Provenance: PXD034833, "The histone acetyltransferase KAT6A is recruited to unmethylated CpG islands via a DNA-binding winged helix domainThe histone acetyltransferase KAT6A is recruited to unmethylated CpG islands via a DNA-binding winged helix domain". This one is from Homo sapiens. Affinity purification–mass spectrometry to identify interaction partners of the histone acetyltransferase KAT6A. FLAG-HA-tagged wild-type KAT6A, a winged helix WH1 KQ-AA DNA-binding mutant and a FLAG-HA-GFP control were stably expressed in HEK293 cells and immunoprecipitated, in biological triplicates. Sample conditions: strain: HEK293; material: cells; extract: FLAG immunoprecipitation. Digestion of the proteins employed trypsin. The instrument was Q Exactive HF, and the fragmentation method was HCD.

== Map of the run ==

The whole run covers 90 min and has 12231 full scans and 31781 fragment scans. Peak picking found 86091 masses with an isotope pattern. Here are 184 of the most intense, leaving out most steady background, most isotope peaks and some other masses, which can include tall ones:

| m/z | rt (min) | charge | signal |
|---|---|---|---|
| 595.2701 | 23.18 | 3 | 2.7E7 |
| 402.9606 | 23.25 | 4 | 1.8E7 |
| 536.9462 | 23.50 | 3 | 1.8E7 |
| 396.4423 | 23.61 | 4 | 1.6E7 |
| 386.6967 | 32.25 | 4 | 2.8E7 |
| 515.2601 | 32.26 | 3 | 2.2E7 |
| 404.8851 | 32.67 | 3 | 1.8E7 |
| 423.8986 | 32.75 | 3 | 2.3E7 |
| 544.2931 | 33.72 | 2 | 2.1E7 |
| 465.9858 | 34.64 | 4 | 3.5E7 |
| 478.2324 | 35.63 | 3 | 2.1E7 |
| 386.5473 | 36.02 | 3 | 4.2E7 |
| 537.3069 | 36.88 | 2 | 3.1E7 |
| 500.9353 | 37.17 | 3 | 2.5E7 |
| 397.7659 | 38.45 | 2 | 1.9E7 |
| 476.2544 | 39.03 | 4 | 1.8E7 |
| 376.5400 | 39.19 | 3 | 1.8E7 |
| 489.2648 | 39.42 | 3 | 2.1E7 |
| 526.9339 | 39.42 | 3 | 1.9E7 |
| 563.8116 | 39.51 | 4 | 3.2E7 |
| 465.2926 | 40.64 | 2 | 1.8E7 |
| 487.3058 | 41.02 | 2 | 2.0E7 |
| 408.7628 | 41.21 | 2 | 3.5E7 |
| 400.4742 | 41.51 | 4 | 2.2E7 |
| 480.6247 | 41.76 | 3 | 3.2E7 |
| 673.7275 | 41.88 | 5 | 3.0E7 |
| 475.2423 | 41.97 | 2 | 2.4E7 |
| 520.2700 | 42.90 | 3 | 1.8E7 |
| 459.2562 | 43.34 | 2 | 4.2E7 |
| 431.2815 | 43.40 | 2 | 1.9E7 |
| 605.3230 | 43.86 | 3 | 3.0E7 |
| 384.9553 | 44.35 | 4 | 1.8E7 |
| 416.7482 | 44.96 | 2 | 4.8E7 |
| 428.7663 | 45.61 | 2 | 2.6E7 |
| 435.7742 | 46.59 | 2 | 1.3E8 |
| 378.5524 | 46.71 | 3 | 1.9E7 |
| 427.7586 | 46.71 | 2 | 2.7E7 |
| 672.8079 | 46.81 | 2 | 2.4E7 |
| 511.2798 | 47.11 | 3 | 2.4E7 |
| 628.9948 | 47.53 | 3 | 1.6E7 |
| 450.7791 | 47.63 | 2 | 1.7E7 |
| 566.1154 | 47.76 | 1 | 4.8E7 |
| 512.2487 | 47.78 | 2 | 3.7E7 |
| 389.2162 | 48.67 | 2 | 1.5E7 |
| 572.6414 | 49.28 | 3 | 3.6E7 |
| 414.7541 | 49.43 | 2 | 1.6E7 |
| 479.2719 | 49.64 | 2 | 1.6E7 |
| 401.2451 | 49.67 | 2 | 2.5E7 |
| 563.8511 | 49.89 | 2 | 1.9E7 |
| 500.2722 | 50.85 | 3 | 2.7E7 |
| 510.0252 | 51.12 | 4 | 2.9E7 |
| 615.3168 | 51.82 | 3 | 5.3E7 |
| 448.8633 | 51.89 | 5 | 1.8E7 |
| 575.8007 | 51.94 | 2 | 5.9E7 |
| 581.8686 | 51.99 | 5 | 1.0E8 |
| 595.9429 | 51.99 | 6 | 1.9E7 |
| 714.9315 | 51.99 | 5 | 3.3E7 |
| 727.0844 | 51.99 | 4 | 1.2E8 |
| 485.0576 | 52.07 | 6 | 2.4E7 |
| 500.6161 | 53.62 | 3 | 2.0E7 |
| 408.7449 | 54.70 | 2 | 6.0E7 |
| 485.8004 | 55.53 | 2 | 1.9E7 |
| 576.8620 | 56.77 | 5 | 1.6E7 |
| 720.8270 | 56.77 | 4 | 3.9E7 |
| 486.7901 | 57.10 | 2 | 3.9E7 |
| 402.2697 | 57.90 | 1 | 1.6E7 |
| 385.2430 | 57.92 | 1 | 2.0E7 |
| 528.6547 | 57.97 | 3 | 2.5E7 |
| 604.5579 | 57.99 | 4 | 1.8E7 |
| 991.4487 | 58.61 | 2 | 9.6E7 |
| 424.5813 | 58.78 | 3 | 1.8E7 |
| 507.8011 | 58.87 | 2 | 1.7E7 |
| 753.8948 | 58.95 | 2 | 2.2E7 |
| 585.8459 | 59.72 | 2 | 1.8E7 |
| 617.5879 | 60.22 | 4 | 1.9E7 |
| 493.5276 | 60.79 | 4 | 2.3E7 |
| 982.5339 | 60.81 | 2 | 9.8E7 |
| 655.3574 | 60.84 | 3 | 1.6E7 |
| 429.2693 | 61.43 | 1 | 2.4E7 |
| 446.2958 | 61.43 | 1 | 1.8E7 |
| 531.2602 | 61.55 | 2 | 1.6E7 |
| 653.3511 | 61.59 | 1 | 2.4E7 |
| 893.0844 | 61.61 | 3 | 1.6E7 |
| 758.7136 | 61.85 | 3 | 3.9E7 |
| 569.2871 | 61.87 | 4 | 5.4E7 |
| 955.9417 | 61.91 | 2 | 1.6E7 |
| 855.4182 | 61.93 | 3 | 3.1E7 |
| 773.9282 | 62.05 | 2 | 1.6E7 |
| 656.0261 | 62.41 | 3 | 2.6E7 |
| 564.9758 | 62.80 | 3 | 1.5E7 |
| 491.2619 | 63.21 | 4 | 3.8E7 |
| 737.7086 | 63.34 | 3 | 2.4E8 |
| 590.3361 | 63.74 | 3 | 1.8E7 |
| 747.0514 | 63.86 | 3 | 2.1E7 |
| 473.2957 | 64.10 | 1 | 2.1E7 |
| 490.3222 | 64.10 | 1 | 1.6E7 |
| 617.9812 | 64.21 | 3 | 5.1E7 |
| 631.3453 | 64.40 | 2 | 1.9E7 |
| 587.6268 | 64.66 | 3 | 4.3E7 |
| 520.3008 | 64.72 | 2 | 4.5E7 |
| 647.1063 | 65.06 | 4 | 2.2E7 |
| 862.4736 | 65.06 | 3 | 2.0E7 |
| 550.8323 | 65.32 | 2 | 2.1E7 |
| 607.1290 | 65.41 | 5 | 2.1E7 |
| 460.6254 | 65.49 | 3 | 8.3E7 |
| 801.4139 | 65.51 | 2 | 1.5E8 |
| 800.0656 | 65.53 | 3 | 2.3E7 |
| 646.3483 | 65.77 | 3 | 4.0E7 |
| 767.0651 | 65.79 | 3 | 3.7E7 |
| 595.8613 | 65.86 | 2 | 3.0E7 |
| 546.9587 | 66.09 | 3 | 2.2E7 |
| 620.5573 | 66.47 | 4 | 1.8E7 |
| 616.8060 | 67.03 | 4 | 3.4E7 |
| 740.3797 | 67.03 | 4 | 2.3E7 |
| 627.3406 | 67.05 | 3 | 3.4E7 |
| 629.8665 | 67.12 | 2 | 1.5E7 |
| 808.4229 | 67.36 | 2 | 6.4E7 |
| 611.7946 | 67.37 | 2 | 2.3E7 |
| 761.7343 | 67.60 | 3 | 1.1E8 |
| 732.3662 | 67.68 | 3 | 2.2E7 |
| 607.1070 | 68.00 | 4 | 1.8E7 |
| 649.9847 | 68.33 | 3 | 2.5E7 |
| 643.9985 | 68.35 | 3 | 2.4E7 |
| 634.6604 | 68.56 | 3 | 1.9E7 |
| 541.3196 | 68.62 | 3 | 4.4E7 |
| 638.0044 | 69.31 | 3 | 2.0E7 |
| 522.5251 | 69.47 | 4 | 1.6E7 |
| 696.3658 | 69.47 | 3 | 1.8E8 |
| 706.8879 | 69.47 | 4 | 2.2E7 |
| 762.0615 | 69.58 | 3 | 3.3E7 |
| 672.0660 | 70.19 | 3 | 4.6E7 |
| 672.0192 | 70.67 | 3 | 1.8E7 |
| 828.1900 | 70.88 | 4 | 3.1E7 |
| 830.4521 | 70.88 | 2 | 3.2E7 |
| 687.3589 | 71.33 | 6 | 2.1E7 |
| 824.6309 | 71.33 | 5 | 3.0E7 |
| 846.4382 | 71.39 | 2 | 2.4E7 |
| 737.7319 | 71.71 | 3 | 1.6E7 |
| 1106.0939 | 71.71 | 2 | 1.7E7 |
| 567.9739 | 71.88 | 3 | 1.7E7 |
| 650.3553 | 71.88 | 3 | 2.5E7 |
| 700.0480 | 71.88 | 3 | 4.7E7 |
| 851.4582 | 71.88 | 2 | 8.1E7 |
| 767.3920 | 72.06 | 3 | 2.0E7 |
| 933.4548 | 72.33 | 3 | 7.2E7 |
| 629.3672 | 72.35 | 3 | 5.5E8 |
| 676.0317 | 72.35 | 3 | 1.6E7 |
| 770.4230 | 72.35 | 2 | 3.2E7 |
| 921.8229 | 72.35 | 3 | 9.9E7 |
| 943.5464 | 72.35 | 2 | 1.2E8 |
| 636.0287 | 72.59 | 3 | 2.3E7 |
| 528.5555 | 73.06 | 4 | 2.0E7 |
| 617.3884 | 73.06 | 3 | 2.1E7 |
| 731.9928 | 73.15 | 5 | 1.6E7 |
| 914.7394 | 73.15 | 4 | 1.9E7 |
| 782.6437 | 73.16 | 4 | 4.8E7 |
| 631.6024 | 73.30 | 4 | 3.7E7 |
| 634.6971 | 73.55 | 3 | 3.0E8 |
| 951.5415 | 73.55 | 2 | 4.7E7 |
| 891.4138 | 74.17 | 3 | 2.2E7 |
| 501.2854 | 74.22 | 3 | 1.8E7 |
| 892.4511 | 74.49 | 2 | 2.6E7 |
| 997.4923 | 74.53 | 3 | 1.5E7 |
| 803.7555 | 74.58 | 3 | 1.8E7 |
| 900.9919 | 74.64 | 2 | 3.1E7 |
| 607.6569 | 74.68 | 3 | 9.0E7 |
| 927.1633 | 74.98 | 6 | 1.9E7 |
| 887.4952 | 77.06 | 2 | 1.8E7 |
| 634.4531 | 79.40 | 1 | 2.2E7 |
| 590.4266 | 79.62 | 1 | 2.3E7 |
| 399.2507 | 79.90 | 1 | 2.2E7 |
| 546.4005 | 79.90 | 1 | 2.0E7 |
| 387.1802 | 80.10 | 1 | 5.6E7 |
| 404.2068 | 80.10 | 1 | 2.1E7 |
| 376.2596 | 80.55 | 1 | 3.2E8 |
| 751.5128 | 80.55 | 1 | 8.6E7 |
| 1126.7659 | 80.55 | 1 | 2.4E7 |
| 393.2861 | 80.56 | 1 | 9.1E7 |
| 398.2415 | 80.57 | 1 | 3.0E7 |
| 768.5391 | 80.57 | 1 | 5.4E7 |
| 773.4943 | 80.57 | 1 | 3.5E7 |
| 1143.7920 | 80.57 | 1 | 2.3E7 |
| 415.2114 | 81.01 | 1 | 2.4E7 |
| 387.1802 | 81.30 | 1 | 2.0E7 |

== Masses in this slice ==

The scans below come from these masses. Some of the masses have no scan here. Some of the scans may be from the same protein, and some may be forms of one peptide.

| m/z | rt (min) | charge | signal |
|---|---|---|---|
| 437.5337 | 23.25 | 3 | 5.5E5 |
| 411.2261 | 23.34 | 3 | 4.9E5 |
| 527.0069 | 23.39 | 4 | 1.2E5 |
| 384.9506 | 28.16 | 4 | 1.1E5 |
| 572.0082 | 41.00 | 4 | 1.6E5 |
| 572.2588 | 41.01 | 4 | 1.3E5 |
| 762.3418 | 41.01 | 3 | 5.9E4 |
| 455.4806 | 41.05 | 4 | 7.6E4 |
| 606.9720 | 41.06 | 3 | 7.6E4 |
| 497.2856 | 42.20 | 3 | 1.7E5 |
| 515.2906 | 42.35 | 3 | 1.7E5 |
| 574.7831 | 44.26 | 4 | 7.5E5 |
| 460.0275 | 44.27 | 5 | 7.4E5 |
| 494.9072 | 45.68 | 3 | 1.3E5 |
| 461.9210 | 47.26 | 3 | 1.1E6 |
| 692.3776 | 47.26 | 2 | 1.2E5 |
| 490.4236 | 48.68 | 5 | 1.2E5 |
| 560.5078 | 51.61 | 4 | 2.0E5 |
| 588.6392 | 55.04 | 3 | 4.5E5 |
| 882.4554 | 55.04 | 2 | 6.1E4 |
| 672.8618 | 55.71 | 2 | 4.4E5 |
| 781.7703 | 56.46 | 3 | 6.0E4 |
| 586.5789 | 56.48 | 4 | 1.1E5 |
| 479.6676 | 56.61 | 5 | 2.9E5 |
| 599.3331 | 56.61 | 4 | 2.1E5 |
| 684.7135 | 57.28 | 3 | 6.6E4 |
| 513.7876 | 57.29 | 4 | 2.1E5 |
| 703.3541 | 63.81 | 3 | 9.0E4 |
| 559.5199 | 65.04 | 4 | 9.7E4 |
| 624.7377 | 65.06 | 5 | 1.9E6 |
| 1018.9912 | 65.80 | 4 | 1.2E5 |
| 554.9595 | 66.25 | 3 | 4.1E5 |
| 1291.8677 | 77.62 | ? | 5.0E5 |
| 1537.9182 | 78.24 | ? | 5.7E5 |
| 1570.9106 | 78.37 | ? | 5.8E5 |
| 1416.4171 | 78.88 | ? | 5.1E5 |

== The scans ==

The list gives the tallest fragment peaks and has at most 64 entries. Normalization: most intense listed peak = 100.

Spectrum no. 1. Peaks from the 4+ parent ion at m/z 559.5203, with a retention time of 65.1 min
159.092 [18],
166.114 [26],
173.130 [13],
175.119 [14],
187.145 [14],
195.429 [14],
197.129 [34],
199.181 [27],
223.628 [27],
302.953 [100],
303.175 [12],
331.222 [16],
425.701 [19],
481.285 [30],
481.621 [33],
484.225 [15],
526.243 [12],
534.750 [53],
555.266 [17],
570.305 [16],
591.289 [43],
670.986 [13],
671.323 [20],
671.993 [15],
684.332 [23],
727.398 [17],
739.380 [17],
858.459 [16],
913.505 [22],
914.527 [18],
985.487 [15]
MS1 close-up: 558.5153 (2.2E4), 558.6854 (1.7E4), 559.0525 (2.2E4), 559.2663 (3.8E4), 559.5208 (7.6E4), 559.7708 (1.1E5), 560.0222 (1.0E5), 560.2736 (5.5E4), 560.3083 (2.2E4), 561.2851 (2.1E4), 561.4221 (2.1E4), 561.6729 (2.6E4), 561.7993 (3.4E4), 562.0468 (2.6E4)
Peak assignments: 175.119 y_1 | 331.222 y_2 | 166.114 y_2^2+ | 223.628 y_3^2+ | 484.225 y_7^2+ | 534.750 y_8^2+ | 591.289 y_9^2+ | 684.332 y_10^2+ | 670.986 y_15^3+ | 739.380 b_6 | 526.243 y_8-17^2+ | 197.129 a_2 | 555.266 prec-17^4+ | 159.092 imm(W) | 671.323 y_15^3+ M+1
Top hit: [Gln->pyro-Glu]-QIDDRKEWLTNFMEDRR
ID confidence: near certain
Competing matches: none

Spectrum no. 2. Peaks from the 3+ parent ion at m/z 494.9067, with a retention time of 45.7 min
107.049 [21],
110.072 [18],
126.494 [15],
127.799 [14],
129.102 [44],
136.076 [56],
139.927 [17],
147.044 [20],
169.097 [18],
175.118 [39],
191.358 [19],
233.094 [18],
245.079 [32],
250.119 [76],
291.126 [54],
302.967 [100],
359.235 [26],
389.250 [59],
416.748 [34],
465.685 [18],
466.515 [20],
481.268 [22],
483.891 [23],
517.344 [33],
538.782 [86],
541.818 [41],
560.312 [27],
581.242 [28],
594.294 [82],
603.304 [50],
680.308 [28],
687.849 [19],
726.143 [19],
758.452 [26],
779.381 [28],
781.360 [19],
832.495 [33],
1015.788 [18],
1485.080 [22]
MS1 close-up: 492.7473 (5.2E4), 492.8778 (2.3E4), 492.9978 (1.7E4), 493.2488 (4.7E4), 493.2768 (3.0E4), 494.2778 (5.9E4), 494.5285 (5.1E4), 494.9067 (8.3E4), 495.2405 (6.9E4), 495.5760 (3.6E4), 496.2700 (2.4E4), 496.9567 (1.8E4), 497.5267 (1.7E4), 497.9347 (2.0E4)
Peak assignments: 175.118 y_1 | 389.250 y_3 | 517.344 y_4 | 359.235 y_6^2+ | 832.495 y_7 | 416.748 y_7^2+ | 481.268 y_8^2+ | 538.782 y_9^2+ | 603.304 y_10^2+ | 594.294 y_10-18^2+ | 250.119 a_2 | 245.079 internal-ED | 136.076 imm(Y)
Top hit: NYEDEDSLKTLR
ID confidence: near certain
Competing matches: none

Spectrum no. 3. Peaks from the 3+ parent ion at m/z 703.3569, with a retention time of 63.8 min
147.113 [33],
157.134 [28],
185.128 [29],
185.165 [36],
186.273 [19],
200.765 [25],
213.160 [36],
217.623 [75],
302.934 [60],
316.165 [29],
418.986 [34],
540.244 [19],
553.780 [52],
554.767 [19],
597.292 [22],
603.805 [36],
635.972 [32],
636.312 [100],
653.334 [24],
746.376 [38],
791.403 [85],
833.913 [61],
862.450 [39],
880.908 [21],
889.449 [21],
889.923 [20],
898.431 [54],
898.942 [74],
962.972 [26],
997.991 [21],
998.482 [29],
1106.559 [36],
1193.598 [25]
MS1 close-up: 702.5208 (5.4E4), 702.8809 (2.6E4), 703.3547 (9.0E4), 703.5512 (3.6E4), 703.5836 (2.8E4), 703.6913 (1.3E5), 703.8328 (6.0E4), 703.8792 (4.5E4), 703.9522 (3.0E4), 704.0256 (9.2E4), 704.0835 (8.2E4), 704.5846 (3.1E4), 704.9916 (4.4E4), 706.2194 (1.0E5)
Peak assignments: 147.113 y_1 | 540.244 y_4 | 833.913 y_14^2+ | 898.431 y_15^2+ | 997.991 y_17^2+ | 185.128 b_2 | 636.312 b_11^2+ | 889.449 y_15-18^2+ | 889.923 y_15-17^2+ | 157.134 a_2
Top hit: LAQEEESEAKRLAIMMMK
ID confidence: very likely
Competing matches: none

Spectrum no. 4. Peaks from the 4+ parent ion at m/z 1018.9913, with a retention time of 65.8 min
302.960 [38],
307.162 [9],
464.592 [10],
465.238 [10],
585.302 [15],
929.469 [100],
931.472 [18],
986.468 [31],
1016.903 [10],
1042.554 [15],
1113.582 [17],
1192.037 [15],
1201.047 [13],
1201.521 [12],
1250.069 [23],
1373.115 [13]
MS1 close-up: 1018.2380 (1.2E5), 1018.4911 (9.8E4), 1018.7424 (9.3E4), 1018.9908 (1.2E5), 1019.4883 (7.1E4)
Peak assignments: 929.469 y_9 | 465.238 y_9^2+ | 1042.554 y_10 | 1113.582 y_11 | 986.468 b_20^2+ | 1250.069 b_25^2+ | 1192.037 b_24-17^2+
Top hit: TEAGAETRSPGKAEAESDALPDDTVIESEALPSDIAAEAR picked at isotope +3
ID confidence: toss-up
Competing matches: none

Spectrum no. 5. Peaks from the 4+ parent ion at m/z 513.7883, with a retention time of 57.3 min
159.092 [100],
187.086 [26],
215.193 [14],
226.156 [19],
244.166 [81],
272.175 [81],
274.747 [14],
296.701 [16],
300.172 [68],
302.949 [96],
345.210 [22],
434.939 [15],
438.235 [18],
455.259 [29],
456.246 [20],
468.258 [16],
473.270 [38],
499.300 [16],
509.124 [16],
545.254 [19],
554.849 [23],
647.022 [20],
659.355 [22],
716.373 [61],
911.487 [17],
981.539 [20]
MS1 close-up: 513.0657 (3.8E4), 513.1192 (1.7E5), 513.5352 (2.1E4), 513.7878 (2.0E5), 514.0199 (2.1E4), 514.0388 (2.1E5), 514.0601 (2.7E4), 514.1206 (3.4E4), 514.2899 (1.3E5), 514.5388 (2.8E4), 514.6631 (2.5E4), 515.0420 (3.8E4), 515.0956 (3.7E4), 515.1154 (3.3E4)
Peak assignments: 244.166 y_2 | 345.210 y_3 | 473.270 y_4 | 659.355 y_5 | 716.373 y_6 | 647.022 y_17^3+ | 300.172 b_2 | 226.156 y_2-18 | 455.259 y_4-18 | 456.246 y_4-17 | 272.175 a_2 | 499.300 internal-WLKA | 159.092 imm(W)
Top hit: IWLKAGLKEAPEGWQTPK
ID confidence: very likely
Competing matches: none

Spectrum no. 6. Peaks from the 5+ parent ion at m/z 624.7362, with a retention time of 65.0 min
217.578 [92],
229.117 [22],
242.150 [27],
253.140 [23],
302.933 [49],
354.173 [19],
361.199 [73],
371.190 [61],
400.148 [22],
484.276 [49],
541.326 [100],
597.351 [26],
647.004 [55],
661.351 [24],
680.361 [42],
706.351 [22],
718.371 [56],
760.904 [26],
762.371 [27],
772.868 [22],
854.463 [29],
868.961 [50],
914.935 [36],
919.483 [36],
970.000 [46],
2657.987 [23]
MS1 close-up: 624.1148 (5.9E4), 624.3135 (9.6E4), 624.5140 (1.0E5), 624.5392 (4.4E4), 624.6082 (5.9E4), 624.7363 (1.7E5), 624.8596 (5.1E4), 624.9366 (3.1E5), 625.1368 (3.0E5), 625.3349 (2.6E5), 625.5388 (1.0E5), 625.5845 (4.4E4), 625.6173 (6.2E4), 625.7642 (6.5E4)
Peak assignments: 868.961 y_14^2+ | 919.483 y_15^2+ | 970.000 y_16^2+ | 647.004 y_16^3+ | 718.371 y_18^3+ | 242.150 b_2 | 371.190 b_3 | 484.276 b_4 | 597.351 b_5 | 854.463 b_7 | 354.173 b_3-17 | 229.117 internal-LD
Top hit: IQEIIEQLDVTTSEYEKEKLNERLAK
ID confidence: very likely
Competing matches: none

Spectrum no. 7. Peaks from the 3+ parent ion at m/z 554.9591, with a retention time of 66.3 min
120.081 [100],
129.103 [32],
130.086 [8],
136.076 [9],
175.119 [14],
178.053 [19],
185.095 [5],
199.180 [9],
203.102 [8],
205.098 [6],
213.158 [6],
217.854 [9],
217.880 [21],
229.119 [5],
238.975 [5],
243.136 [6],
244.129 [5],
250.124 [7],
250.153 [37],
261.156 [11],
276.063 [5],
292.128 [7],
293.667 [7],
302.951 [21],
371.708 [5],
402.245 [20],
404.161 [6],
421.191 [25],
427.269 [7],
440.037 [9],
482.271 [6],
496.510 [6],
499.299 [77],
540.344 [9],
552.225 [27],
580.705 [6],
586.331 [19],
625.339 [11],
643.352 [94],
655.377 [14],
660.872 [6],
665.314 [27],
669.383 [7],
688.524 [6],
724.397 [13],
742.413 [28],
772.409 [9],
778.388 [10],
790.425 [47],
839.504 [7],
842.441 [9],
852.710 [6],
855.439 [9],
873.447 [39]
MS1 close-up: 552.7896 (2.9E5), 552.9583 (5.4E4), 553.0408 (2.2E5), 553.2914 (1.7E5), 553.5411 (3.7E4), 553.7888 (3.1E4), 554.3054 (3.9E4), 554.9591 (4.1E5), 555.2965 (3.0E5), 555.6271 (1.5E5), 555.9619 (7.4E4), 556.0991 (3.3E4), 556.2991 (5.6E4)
Peak assignments: 175.119 y_1 | 402.245 y_4 | 499.299 y_5 | 250.153 y_5^2+ | 586.331 y_6 | 293.667 y_6^2+ | 643.352 y_7 | 790.425 y_8 | 427.269 b_4 | 540.344 b_5 | 655.377 b_6 | 742.413 b_7 | 371.708 b_7^2+ | 873.447 b_8 | 482.271 y_5-17 | 625.339 y_7-18 | 772.409 y_8-18 | 724.397 b_7-18 | 855.439 b_8-18 | 205.098 internal-FG | 229.119 internal-LD | 292.128 internal-FGS | 120.081 imm(F)
Top hit: KANLLDSMFGSPGGLR
ID confidence: near certain
Competing matches: none

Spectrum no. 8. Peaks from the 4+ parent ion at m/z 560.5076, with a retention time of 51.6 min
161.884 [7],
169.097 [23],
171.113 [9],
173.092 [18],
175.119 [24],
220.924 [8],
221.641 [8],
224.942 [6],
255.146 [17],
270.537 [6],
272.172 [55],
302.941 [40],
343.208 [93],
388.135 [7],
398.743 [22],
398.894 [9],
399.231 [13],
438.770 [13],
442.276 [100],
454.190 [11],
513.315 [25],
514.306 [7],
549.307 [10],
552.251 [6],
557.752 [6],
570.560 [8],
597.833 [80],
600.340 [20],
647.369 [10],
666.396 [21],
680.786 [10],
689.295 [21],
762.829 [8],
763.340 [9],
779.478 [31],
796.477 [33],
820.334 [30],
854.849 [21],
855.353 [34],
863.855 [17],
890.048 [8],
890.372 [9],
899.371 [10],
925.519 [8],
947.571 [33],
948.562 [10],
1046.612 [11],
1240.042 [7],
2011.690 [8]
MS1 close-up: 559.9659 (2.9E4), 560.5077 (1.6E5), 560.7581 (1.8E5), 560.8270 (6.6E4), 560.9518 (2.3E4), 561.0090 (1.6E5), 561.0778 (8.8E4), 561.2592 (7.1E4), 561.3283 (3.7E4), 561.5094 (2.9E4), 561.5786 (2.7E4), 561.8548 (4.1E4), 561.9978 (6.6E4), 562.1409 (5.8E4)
Peak assignments: 175.119 y_1 | 272.172 y_2 | 343.208 y_3 | 442.276 y_4 | 221.641 y_4^2+ | 513.315 y_5 | 600.340 y_6 | 855.353 y_15^2+ | 689.295 b_12^2+ | 762.829 b_13^2+ | 820.334 b_14^2+ | 863.855 b_15^2+ | 899.371 b_16^2+ | 255.146 y_2-17 | 680.786 b_12-17^2+ | 854.849 b_15-18^2+ | 890.372 b_16-18^2+ | 169.097 internal-AP
Top hit: KSKGESDDFHMDFDSAVAPR
ID confidence: very likely
Competing matches: none
Probable co-eluting peptide: GLRPLELPAVPATEPGNKKPR/4 at m/z 560.83, with 171.113 b_2 | 666.396 b_6 | 779.478 b_7 | 796.477 y_7 | 925.519 y_8 | 947.571 b_9

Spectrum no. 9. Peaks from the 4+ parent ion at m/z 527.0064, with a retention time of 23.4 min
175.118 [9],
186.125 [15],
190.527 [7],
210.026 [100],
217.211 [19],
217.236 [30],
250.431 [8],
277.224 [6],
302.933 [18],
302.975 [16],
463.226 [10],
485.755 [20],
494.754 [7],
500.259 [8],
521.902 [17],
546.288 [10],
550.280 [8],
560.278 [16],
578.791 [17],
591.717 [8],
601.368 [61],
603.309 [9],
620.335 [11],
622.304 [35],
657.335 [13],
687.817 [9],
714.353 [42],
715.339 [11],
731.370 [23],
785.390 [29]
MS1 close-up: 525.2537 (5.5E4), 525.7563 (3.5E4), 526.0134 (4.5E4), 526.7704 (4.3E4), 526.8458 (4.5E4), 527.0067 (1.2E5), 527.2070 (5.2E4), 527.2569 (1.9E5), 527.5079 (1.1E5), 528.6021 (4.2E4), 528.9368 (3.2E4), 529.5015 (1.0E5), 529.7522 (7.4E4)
Peak assignments: 175.118 y_1 | 463.226 y_5 | 560.278 y_6 | 657.335 y_7 | 714.353 y_8 | 785.390 y_9 | 485.755 y_11^2+ | 550.280 y_12^2+ | 578.791 y_13^2+ | 622.304 y_14^2+ | 687.817 y_15^2+ | 546.288 b_5 | 603.309 b_6 | 731.370 b_7 | 186.125 internal-GK
Top hit: KTTQSGQMSGEGKAGPPGGSSR
ID confidence: near certain
Competing matches: none

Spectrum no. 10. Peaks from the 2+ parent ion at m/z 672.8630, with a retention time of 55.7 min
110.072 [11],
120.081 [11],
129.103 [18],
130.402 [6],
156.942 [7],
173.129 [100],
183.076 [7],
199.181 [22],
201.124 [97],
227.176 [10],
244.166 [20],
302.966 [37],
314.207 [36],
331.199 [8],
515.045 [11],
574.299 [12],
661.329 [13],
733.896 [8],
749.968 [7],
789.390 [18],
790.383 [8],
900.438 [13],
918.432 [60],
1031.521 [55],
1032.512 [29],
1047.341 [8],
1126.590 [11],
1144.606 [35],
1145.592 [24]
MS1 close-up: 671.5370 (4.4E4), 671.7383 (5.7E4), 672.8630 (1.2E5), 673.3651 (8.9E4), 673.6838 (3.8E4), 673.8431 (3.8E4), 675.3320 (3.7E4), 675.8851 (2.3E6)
Peak assignments: 244.166 y_2 | 331.199 y_3 | 574.299 y_5 | 661.329 y_6 | 789.390 y_7 | 918.432 y_8 | 1031.521 y_9 | 1144.606 y_10 | 201.124 b_2 | 314.207 b_3 | 129.103 y_1-18 | 1126.590 y_10-18 | 173.129 a_2 | 199.181 internal-II-28 | 227.176 internal-II
Top hit: TVIIEQSWGSPK
ID confidence: near certain
Competing matches: none

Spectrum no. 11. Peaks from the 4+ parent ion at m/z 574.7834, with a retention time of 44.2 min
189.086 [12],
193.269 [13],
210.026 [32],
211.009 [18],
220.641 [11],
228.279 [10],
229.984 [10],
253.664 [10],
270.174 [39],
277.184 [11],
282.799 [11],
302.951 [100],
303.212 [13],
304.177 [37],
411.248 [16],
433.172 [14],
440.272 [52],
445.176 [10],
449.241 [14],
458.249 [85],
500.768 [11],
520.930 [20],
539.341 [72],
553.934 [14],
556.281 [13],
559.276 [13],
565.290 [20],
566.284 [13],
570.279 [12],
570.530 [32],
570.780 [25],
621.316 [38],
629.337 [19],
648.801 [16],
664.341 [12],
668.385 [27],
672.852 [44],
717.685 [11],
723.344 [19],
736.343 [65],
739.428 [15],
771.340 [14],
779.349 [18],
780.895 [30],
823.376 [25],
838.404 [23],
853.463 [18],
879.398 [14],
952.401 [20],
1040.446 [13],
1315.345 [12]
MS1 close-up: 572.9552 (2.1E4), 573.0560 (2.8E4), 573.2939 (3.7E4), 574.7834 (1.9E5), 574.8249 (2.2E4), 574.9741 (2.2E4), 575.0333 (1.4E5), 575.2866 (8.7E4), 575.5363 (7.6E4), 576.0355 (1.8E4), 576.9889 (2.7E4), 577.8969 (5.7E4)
Peak assignments: 303.212 y_2 | 440.272 y_3 | 220.641 y_3^2+ | 539.341 y_4 | 270.174 y_4^2+ | 668.385 y_5 | 739.428 y_6 | 853.463 y_7 | 500.768 y_8^2+ | 565.290 y_9^2+ | 629.337 y_10^2+ | 672.852 y_11^2+ | 780.895 y_13^2+ | 520.930 y_13^3+ | 838.404 y_14^2+ | 559.276 y_14^3+ | 304.177 b_2 | 458.249 b_4 | 621.316 b_5 | 736.343 b_6 | 823.376 b_7 | 952.401 b_8 | 648.801 b_11^2+ | 779.349 b_13^2+ | 879.398 b_15^2+ | 556.281 y_9-18^2+ | 664.341 y_11-17^2+ | 570.279 prec-18^4+ | 570.530 prec-17^4+ | 433.172 internal-PGYD | 570.780 prec-17^4+ M+1
Top hit: RFPGYDSESKEFNAEVHRK
ID confidence: near certain
Competing matches: none

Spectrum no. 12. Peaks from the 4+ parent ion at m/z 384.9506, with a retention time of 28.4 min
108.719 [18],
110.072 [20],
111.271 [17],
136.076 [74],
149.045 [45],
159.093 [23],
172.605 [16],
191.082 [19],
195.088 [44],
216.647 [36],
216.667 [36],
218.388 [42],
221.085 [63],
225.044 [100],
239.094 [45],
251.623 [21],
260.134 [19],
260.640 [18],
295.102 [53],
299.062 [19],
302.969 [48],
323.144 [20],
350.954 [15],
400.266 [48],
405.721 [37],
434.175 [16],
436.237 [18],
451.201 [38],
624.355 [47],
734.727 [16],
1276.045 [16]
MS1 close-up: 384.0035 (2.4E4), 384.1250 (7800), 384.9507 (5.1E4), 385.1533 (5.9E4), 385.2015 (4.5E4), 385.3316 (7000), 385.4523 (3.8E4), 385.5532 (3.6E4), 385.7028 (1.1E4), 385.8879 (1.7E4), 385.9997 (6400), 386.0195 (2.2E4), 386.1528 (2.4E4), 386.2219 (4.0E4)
Peak assignments: 400.266 y_3 | 624.355 y_5 | 405.721 y_6^2+ | 195.088 b_2 | 323.144 b_3 | 451.201 b_4 | 434.175 b_4-17 | 110.072 imm(H) | 136.076 imm(Y) | 159.093 imm(W)
Top hit: GHQQLYWSHPRK
ID confidence: near certain
Competing matches: none

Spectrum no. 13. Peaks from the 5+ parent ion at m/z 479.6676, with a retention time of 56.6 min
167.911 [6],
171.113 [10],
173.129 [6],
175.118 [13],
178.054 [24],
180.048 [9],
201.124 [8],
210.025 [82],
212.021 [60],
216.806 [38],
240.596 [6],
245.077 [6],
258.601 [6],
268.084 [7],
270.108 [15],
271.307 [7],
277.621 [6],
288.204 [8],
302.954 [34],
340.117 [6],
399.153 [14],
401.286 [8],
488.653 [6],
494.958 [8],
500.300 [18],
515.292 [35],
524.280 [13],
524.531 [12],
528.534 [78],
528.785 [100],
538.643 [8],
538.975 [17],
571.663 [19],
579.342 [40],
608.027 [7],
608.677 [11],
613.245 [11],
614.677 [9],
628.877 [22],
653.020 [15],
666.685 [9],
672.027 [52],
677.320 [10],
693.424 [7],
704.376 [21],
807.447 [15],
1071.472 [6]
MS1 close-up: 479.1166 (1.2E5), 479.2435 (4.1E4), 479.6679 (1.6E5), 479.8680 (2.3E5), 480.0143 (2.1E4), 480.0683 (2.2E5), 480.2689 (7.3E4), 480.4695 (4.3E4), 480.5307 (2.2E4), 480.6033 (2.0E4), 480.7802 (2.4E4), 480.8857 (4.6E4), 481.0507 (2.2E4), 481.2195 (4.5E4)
Peak assignments: 175.118 y_1 | 288.204 y_2 | 401.286 y_3 | 515.292 y_10^2+ | 579.342 y_11^2+ | 628.877 y_12^2+ | 500.300 y_14^3+ | 807.447 y_15^2+ | 538.643 y_15^3+ | 571.663 y_16^3+ | 614.677 y_17^3+ | 653.020 y_18^3+ | 672.027 y_19^3+ | 704.376 y_20^3+ | 171.113 b_2 | 270.108 internal-PGD | 399.153 internal-PGDE | 613.245 internal-PGDEVD
Top hit: LGLPGDEVDNKVKGAAGRTDLLR
ID confidence: near certain
Competing matches: none

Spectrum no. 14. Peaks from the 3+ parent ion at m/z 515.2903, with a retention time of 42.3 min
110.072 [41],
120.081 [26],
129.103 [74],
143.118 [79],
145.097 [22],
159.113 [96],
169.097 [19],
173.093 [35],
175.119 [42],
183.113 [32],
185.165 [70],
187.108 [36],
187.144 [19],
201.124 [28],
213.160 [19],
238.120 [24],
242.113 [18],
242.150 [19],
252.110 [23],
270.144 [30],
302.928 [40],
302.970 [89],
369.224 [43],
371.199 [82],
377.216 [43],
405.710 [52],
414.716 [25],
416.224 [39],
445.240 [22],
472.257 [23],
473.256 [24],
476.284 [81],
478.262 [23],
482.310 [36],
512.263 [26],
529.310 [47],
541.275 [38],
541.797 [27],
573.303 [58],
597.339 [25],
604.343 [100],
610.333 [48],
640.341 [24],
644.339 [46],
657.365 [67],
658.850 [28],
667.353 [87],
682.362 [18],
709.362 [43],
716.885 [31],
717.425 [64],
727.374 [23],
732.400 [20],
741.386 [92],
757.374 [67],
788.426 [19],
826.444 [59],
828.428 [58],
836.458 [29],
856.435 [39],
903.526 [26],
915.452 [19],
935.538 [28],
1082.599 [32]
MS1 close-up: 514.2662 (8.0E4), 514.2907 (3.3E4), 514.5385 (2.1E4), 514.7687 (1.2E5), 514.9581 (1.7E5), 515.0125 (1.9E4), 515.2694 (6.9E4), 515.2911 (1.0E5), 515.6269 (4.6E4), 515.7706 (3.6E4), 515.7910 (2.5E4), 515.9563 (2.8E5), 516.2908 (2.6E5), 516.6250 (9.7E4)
Peak assignments: 175.119 y_1 | 377.216 y_3 | 476.284 y_4 | 604.343 y_5 | 717.425 y_6 | 903.526 y_8 | 472.257 y_13^3+ | 541.275 b_5 | 640.341 b_6 | 727.374 b_7 | 826.444 b_8 | 709.362 b_7-18
Top hit: KPSNNVSVIQVTTR picked at isotope +1
ID confidence: near certain
Competing matches: none

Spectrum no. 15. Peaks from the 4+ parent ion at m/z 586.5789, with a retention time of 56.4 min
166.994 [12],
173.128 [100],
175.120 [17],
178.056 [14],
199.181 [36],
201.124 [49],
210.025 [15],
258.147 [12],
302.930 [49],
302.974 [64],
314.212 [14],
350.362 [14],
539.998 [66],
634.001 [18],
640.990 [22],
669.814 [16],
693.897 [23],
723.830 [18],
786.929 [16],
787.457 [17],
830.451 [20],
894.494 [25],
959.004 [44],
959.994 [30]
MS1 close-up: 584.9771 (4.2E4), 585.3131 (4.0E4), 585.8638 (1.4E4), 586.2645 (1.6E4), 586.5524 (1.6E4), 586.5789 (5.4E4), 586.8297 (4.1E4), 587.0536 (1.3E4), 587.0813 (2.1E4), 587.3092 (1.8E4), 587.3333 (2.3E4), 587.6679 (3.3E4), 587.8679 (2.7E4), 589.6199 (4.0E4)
Peak assignments: 693.897 y_14^2+ | 786.929 y_15^2+ | 830.451 y_16^2+ | 894.494 y_17^2+ | 959.004 y_18^2+ | 201.124 b_2 | 314.212 b_3 | 173.128 a_2
Top hit: TVIIEQSWGSPKVTKDGVTVAK
ID confidence: very likely
Competing matches: none

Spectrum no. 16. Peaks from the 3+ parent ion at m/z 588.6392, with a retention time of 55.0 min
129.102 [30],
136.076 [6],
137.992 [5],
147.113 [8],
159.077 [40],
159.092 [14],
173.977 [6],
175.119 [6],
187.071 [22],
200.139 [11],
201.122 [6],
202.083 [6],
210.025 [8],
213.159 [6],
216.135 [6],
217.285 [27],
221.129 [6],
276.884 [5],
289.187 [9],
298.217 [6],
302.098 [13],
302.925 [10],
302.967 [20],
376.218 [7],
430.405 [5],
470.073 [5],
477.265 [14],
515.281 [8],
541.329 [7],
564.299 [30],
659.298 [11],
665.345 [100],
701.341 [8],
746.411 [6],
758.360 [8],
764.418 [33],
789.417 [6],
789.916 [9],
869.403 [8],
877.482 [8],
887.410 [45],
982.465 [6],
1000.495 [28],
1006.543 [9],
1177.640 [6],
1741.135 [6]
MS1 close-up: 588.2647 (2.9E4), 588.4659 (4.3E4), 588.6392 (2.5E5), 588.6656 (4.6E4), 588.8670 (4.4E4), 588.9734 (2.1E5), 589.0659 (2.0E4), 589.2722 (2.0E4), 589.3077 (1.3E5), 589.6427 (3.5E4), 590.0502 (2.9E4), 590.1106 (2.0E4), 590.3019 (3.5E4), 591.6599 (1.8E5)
Peak assignments: 147.113 y_1 | 289.187 y_3 | 376.218 y_4 | 477.265 y_5 | 564.299 y_6 | 665.345 y_7 | 764.418 y_8 | 1006.543 y_10 | 789.417 y_16^2+ | 187.071 b_2 | 302.098 b_3 | 659.298 b_7 | 758.360 b_8 | 887.410 b_9 | 1000.495 b_10 | 129.102 y_1-18 | 200.139 y_2-18 | 201.122 y_2-17 | 746.411 y_8-18 | 869.403 b_9-18 | 159.077 a_2 | 213.159 internal-IV | 216.135 internal-SK | 789.916 y_16^2+ M+1
Top hit: DADASKAVEIVTSTSAAK
ID confidence: near certain
Competing matches: none

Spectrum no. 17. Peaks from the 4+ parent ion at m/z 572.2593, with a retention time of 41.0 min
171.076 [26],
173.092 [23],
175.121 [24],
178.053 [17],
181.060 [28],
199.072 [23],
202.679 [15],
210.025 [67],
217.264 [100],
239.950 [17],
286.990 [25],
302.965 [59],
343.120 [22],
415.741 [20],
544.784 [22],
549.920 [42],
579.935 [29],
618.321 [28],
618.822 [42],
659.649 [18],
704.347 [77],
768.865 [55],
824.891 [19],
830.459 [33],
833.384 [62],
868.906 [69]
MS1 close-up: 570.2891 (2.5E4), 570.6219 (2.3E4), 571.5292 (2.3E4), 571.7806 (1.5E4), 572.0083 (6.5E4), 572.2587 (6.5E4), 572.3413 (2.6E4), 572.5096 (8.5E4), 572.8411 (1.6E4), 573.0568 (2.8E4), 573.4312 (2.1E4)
Peak assignments: 175.121 y_1 | 544.784 y_9^2+ | 618.321 y_10^2+ | 704.347 y_12^2+ | 768.865 y_13^2+ | 833.384 y_14^2+ | 868.906 y_15^2+ | 199.072 b_2-18 | 343.120 b_4-18 | 618.822 y_10^2+ M+1
Top hit: ESGSSTAEEGDFSKGPIRC[Carbamidomethyl]DR picked at isotope +1
ID confidence: very likely
Competing matches: none

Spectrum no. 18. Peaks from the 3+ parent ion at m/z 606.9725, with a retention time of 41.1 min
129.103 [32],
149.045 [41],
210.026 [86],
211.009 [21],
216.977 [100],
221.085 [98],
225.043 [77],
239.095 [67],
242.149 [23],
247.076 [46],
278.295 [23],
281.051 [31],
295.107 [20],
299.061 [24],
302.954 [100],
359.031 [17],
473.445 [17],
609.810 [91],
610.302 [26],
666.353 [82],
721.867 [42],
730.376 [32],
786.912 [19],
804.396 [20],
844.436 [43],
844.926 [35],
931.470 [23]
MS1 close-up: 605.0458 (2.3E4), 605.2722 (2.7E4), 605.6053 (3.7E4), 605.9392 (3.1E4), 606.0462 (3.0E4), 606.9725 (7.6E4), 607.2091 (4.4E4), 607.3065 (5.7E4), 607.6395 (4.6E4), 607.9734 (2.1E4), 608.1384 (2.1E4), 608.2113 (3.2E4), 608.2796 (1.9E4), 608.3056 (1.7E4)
Peak assignments: 609.810 y_11^2+ | 666.353 y_12^2+ | 730.376 y_13^2+ | 786.912 y_14^2+ | 844.436 y_15^2+ | 247.076 b_2 | 721.867 y_13-17^2+
Top hit: MDLQIGTEKAEKNEGR
ID confidence: very likely
Competing matches: none

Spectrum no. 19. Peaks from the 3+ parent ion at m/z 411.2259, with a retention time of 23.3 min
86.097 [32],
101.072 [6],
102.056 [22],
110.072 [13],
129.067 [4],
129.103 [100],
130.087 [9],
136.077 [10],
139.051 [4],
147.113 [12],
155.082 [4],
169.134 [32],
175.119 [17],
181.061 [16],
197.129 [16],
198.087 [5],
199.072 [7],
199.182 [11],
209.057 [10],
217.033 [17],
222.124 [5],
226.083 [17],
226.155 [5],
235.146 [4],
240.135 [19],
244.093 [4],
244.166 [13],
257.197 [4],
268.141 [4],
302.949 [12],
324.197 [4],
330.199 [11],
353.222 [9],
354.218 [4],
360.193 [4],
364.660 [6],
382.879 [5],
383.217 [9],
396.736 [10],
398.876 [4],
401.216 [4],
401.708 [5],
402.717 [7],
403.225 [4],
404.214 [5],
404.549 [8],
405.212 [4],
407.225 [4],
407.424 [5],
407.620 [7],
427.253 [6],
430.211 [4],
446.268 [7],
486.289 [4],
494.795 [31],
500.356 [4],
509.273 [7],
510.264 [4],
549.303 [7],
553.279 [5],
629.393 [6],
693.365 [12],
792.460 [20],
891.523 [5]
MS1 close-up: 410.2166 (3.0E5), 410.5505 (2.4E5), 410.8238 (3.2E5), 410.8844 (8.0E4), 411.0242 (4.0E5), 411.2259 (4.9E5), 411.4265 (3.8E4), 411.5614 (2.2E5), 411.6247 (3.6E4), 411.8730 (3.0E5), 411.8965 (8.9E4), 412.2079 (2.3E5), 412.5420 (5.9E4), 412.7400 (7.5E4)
Peak assignments: 147.113 y_1 | 244.166 y_2 | 500.356 y_4 | 629.393 y_5 | 792.460 y_6 | 396.736 y_6^2+ | 891.523 y_7 | 446.268 y_7^2+ | 494.795 y_8^2+ | 330.199 y_8^3+ | 244.093 b_2 | 129.103 y_1-18 | 130.087 y_1-17 | 226.155 y_2-18 | 226.083 b_2-18 | 102.056 a_1 | 360.193 internal-PVY | 549.303 internal-YEKK | 136.077 imm(Y)
Top hit: ENPVYEKKPK
ID confidence: near certain
Competing matches: none

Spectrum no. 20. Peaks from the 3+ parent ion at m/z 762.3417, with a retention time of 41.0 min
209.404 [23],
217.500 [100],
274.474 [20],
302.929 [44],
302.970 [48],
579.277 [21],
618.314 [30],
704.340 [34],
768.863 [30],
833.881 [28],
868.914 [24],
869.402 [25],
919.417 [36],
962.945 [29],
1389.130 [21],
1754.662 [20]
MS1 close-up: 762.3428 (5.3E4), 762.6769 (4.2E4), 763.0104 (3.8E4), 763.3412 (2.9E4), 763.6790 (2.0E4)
Peak assignments: 618.314 y_10^2+ | 704.340 y_12^2+ | 768.863 y_13^2+ | 868.914 y_15^2+ | 919.417 y_16^2+ | 962.945 y_17^2+
Top hit: ESGSSTAEEGDFSKGPIRC[Carbamidomethyl]DR
ID confidence: very likely
Competing matches: none

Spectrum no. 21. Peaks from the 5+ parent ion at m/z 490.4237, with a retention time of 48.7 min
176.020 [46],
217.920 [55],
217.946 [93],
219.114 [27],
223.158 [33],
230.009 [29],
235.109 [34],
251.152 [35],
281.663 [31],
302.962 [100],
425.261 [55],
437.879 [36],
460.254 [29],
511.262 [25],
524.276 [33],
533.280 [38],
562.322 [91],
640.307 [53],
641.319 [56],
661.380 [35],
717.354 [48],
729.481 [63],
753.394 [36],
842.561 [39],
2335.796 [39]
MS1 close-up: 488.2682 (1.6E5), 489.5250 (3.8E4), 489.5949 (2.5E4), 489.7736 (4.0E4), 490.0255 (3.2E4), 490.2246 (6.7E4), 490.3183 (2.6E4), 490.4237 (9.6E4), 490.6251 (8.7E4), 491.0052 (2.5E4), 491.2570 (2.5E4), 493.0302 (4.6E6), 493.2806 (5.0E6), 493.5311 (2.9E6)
Peak assignments: 425.261 y_3 | 562.322 y_4 | 281.663 y_4^2+ | 661.380 y_5 | 533.280 y_8^2+ | 641.319 y_10^2+ | 524.276 y_8-18^2+
Top hit: C[Carbamidomethyl]KPC[Carbamidomethyl]QYEAESEEQFVHHIR picked at isotope +1
ID confidence: very likely
Competing matches: none

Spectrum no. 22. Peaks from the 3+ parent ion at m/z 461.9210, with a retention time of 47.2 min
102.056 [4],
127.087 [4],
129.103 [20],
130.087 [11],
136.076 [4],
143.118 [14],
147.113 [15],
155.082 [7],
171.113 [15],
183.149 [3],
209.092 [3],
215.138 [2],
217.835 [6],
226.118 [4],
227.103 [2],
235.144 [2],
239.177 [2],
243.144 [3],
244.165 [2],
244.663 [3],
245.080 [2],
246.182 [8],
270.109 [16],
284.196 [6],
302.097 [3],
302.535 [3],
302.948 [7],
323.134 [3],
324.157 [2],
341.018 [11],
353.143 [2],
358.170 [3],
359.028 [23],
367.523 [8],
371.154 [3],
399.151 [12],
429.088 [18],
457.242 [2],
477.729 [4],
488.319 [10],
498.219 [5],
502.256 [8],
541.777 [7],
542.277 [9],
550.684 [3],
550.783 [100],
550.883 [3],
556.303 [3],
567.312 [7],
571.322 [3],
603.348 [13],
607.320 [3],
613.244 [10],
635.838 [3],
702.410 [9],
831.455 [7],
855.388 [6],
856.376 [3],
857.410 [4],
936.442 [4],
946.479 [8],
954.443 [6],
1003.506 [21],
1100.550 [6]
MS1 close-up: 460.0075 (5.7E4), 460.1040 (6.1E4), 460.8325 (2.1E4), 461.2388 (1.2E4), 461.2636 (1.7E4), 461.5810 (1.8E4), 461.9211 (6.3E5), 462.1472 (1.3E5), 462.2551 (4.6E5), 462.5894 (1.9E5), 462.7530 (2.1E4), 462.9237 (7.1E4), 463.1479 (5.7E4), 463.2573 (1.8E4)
Peak assignments: 147.113 y_1 | 246.182 y_2 | 488.319 y_4 | 244.663 y_4^2+ | 603.348 y_5 | 702.410 y_6 | 831.455 y_7 | 946.479 y_8 | 1003.506 y_9 | 502.256 y_9^2+ | 1100.550 y_10 | 550.783 y_10^2+ | 367.523 y_10^3+ | 607.320 y_11^2+ | 635.838 y_12^2+ | 171.113 b_2 | 284.196 b_3 | 129.103 y_1-18 | 130.087 y_1-17 | 541.777 y_10-18^2+ | 542.277 y_10-17^2+ | 143.118 a_2 | 127.087 internal-PG-28 | 155.082 internal-PG | 243.144 internal-NK | 270.109 internal-PGD | 302.097 internal-GDE | 358.170 internal-DNK | 399.151 internal-PGDE | 457.242 internal-VDNK | 498.219 internal-PGDEV | 613.244 internal-PGDEVD | 102.056 imm(E)
Top hit: LGLPGDEVDNKVK
ID confidence: near certain
Competing matches: none

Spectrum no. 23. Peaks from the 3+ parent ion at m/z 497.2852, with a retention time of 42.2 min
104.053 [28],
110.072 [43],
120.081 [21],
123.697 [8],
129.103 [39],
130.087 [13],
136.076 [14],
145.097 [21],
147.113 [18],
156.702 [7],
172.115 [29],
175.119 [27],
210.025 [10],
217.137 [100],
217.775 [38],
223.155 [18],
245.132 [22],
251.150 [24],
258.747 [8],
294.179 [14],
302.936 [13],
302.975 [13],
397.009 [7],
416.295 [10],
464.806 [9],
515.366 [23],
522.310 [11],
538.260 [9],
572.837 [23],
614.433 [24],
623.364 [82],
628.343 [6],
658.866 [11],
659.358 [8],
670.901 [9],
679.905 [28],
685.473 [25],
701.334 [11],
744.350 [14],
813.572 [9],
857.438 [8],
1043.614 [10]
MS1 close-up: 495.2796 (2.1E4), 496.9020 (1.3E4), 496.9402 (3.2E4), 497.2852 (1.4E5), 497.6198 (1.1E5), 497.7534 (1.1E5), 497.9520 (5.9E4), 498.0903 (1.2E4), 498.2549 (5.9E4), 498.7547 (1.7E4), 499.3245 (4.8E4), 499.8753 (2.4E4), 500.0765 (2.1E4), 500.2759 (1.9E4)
Peak assignments: 175.119 y_1 | 416.295 y_3 | 515.366 y_4 | 614.433 y_5 | 685.473 y_6 | 813.572 y_7 | 464.806 y_8^2+ | 1043.614 y_9 | 522.310 y_9^2+ | 572.837 y_10^2+ | 623.364 y_11^2+ | 679.905 y_12^2+ | 245.132 b_2 | 670.901 y_12-18^2+ | 217.137 a_2 | 104.053 imm(M)
Top hit: MLTTDDKAVVLKR
ID confidence: near certain
Competing matches: none

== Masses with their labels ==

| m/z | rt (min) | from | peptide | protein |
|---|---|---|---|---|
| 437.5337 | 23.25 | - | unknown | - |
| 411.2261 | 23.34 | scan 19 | ENPVYEKKPK | RPL5 |
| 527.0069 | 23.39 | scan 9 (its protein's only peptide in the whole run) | KTTQSGQMSGEGKAGPPGGSSR | CPSF6 (rests on one peptide) |
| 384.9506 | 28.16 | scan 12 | GHQQLYWSHPRK | RPS29 |
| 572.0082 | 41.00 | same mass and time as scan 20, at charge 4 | ESGSSTAEEGDFSKGPIRC[Carbamidomethyl]DR | REST |
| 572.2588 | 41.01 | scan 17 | ESGSSTAEEGDFSKGPIRC[Carbamidomethyl]DR picked at isotope +1 | REST |
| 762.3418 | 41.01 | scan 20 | ESGSSTAEEGDFSKGPIRC[Carbamidomethyl]DR | REST |
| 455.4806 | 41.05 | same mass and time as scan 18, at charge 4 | MDLQIGTEKAEKNEGR | ZNF638 |
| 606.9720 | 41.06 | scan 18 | MDLQIGTEKAEKNEGR | ZNF638 |
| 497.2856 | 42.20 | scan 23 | MLTTDDKAVVLKR | FOXRED1 |
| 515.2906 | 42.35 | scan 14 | KPSNNVSVIQVTTR picked at isotope +1 | REST |
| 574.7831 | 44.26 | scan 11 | RFPGYDSESKEFNAEVHRK | RPL5 |
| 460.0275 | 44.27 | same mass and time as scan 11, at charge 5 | RFPGYDSESKEFNAEVHRK | RPL5 |
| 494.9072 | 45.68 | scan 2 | NYEDEDSLKTLR | TOP2A |
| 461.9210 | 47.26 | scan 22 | LGLPGDEVDNKVK | PRKDC |
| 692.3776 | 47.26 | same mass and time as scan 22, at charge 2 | LGLPGDEVDNKVK | PRKDC |
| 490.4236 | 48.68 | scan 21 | C[Carbamidomethyl]KPC[Carbamidomethyl]QYEAESEEQFVHHIR picked at isotope +1 | REST |
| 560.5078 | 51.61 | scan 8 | KSKGESDDFHMDFDSAVAPR | TOP2A |
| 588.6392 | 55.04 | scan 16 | DADASKAVEIVTSTSAAK | ZNF638 |
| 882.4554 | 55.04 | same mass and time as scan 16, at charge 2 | DADASKAVEIVTSTSAAK | ZNF638 |
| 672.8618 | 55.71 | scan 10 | TVIIEQSWGSPK | HSPD1 |
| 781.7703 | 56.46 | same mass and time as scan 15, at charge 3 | TVIIEQSWGSPKVTKDGVTVAK | HSPD1 |
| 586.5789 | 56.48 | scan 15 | TVIIEQSWGSPKVTKDGVTVAK | HSPD1 |
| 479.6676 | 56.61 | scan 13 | LGLPGDEVDNKVKGAAGRTDLLR | PRKDC |
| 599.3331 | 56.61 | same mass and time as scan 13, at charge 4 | LGLPGDEVDNKVKGAAGRTDLLR | PRKDC |
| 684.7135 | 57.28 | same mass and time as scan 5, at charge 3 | IWLKAGLKEAPEGWQTPK | AURKAIP1 |
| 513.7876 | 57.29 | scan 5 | IWLKAGLKEAPEGWQTPK | AURKAIP1 |
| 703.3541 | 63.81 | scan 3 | LAQEEESEAKRLAIMMMK | PES1 |
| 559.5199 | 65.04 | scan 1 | [Gln->pyro-Glu]-QIDDRKEWLTNFMEDRR | TOP2A |
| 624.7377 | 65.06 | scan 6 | IQEIIEQLDVTTSEYEKEKLNERLAK | HSPD1 |
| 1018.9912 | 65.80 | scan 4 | TEAGAETRSPGKAEAESDALPDDTVIESEALPSDIAAEAR picked at isotope +3 (uncertain) | DDX24, if the peptide is right |
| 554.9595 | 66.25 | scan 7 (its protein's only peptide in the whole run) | KANLLDSMFGSPGGLR | PATZ1 (rests on one peptide) |
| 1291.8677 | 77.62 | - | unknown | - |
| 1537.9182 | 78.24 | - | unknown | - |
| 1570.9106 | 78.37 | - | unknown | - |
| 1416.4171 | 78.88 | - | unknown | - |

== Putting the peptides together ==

- Scans 1, 2 and 8: 3 peptides of DNA topoisomerase 2-alpha (TOP2A, P11388). These scans cover residues 521-532, 657-673 and 1490-1509 of its 1531 residues.
- Scans 6, 10 and 15: 3 peptides of 60 kDa heat shock protein, mitochondrial (HSPD1, P10809). These scans cover residues 61-82 and 371-396 of its 573 residues.
- Scans 11 and 19: 2 peptides of Large ribosomal subunit protein uL18 (RPL5, P46777). These scans cover residues 179-197 and 249-258 of its 297 residues.
- Scans 13 and 22: 2 peptides of DNA-dependent protein kinase catalytic subunit (PRKDC, P78527). These scans cover residues 2705-2727 of its 4128 residues.
- Scans 14, 17, 20 and 21: 3 peptides of RE1-silencing transcription factor (REST, Q13127). These scans cover residues 161-179, 200-220 and 478-491 of its 1097 residues.
- Scans 16 and 18: 2 peptides of Zinc finger protein 638 (ZNF638, Q14966). These scans cover residues 777-794 and 1322-1337 of its 1978 residues.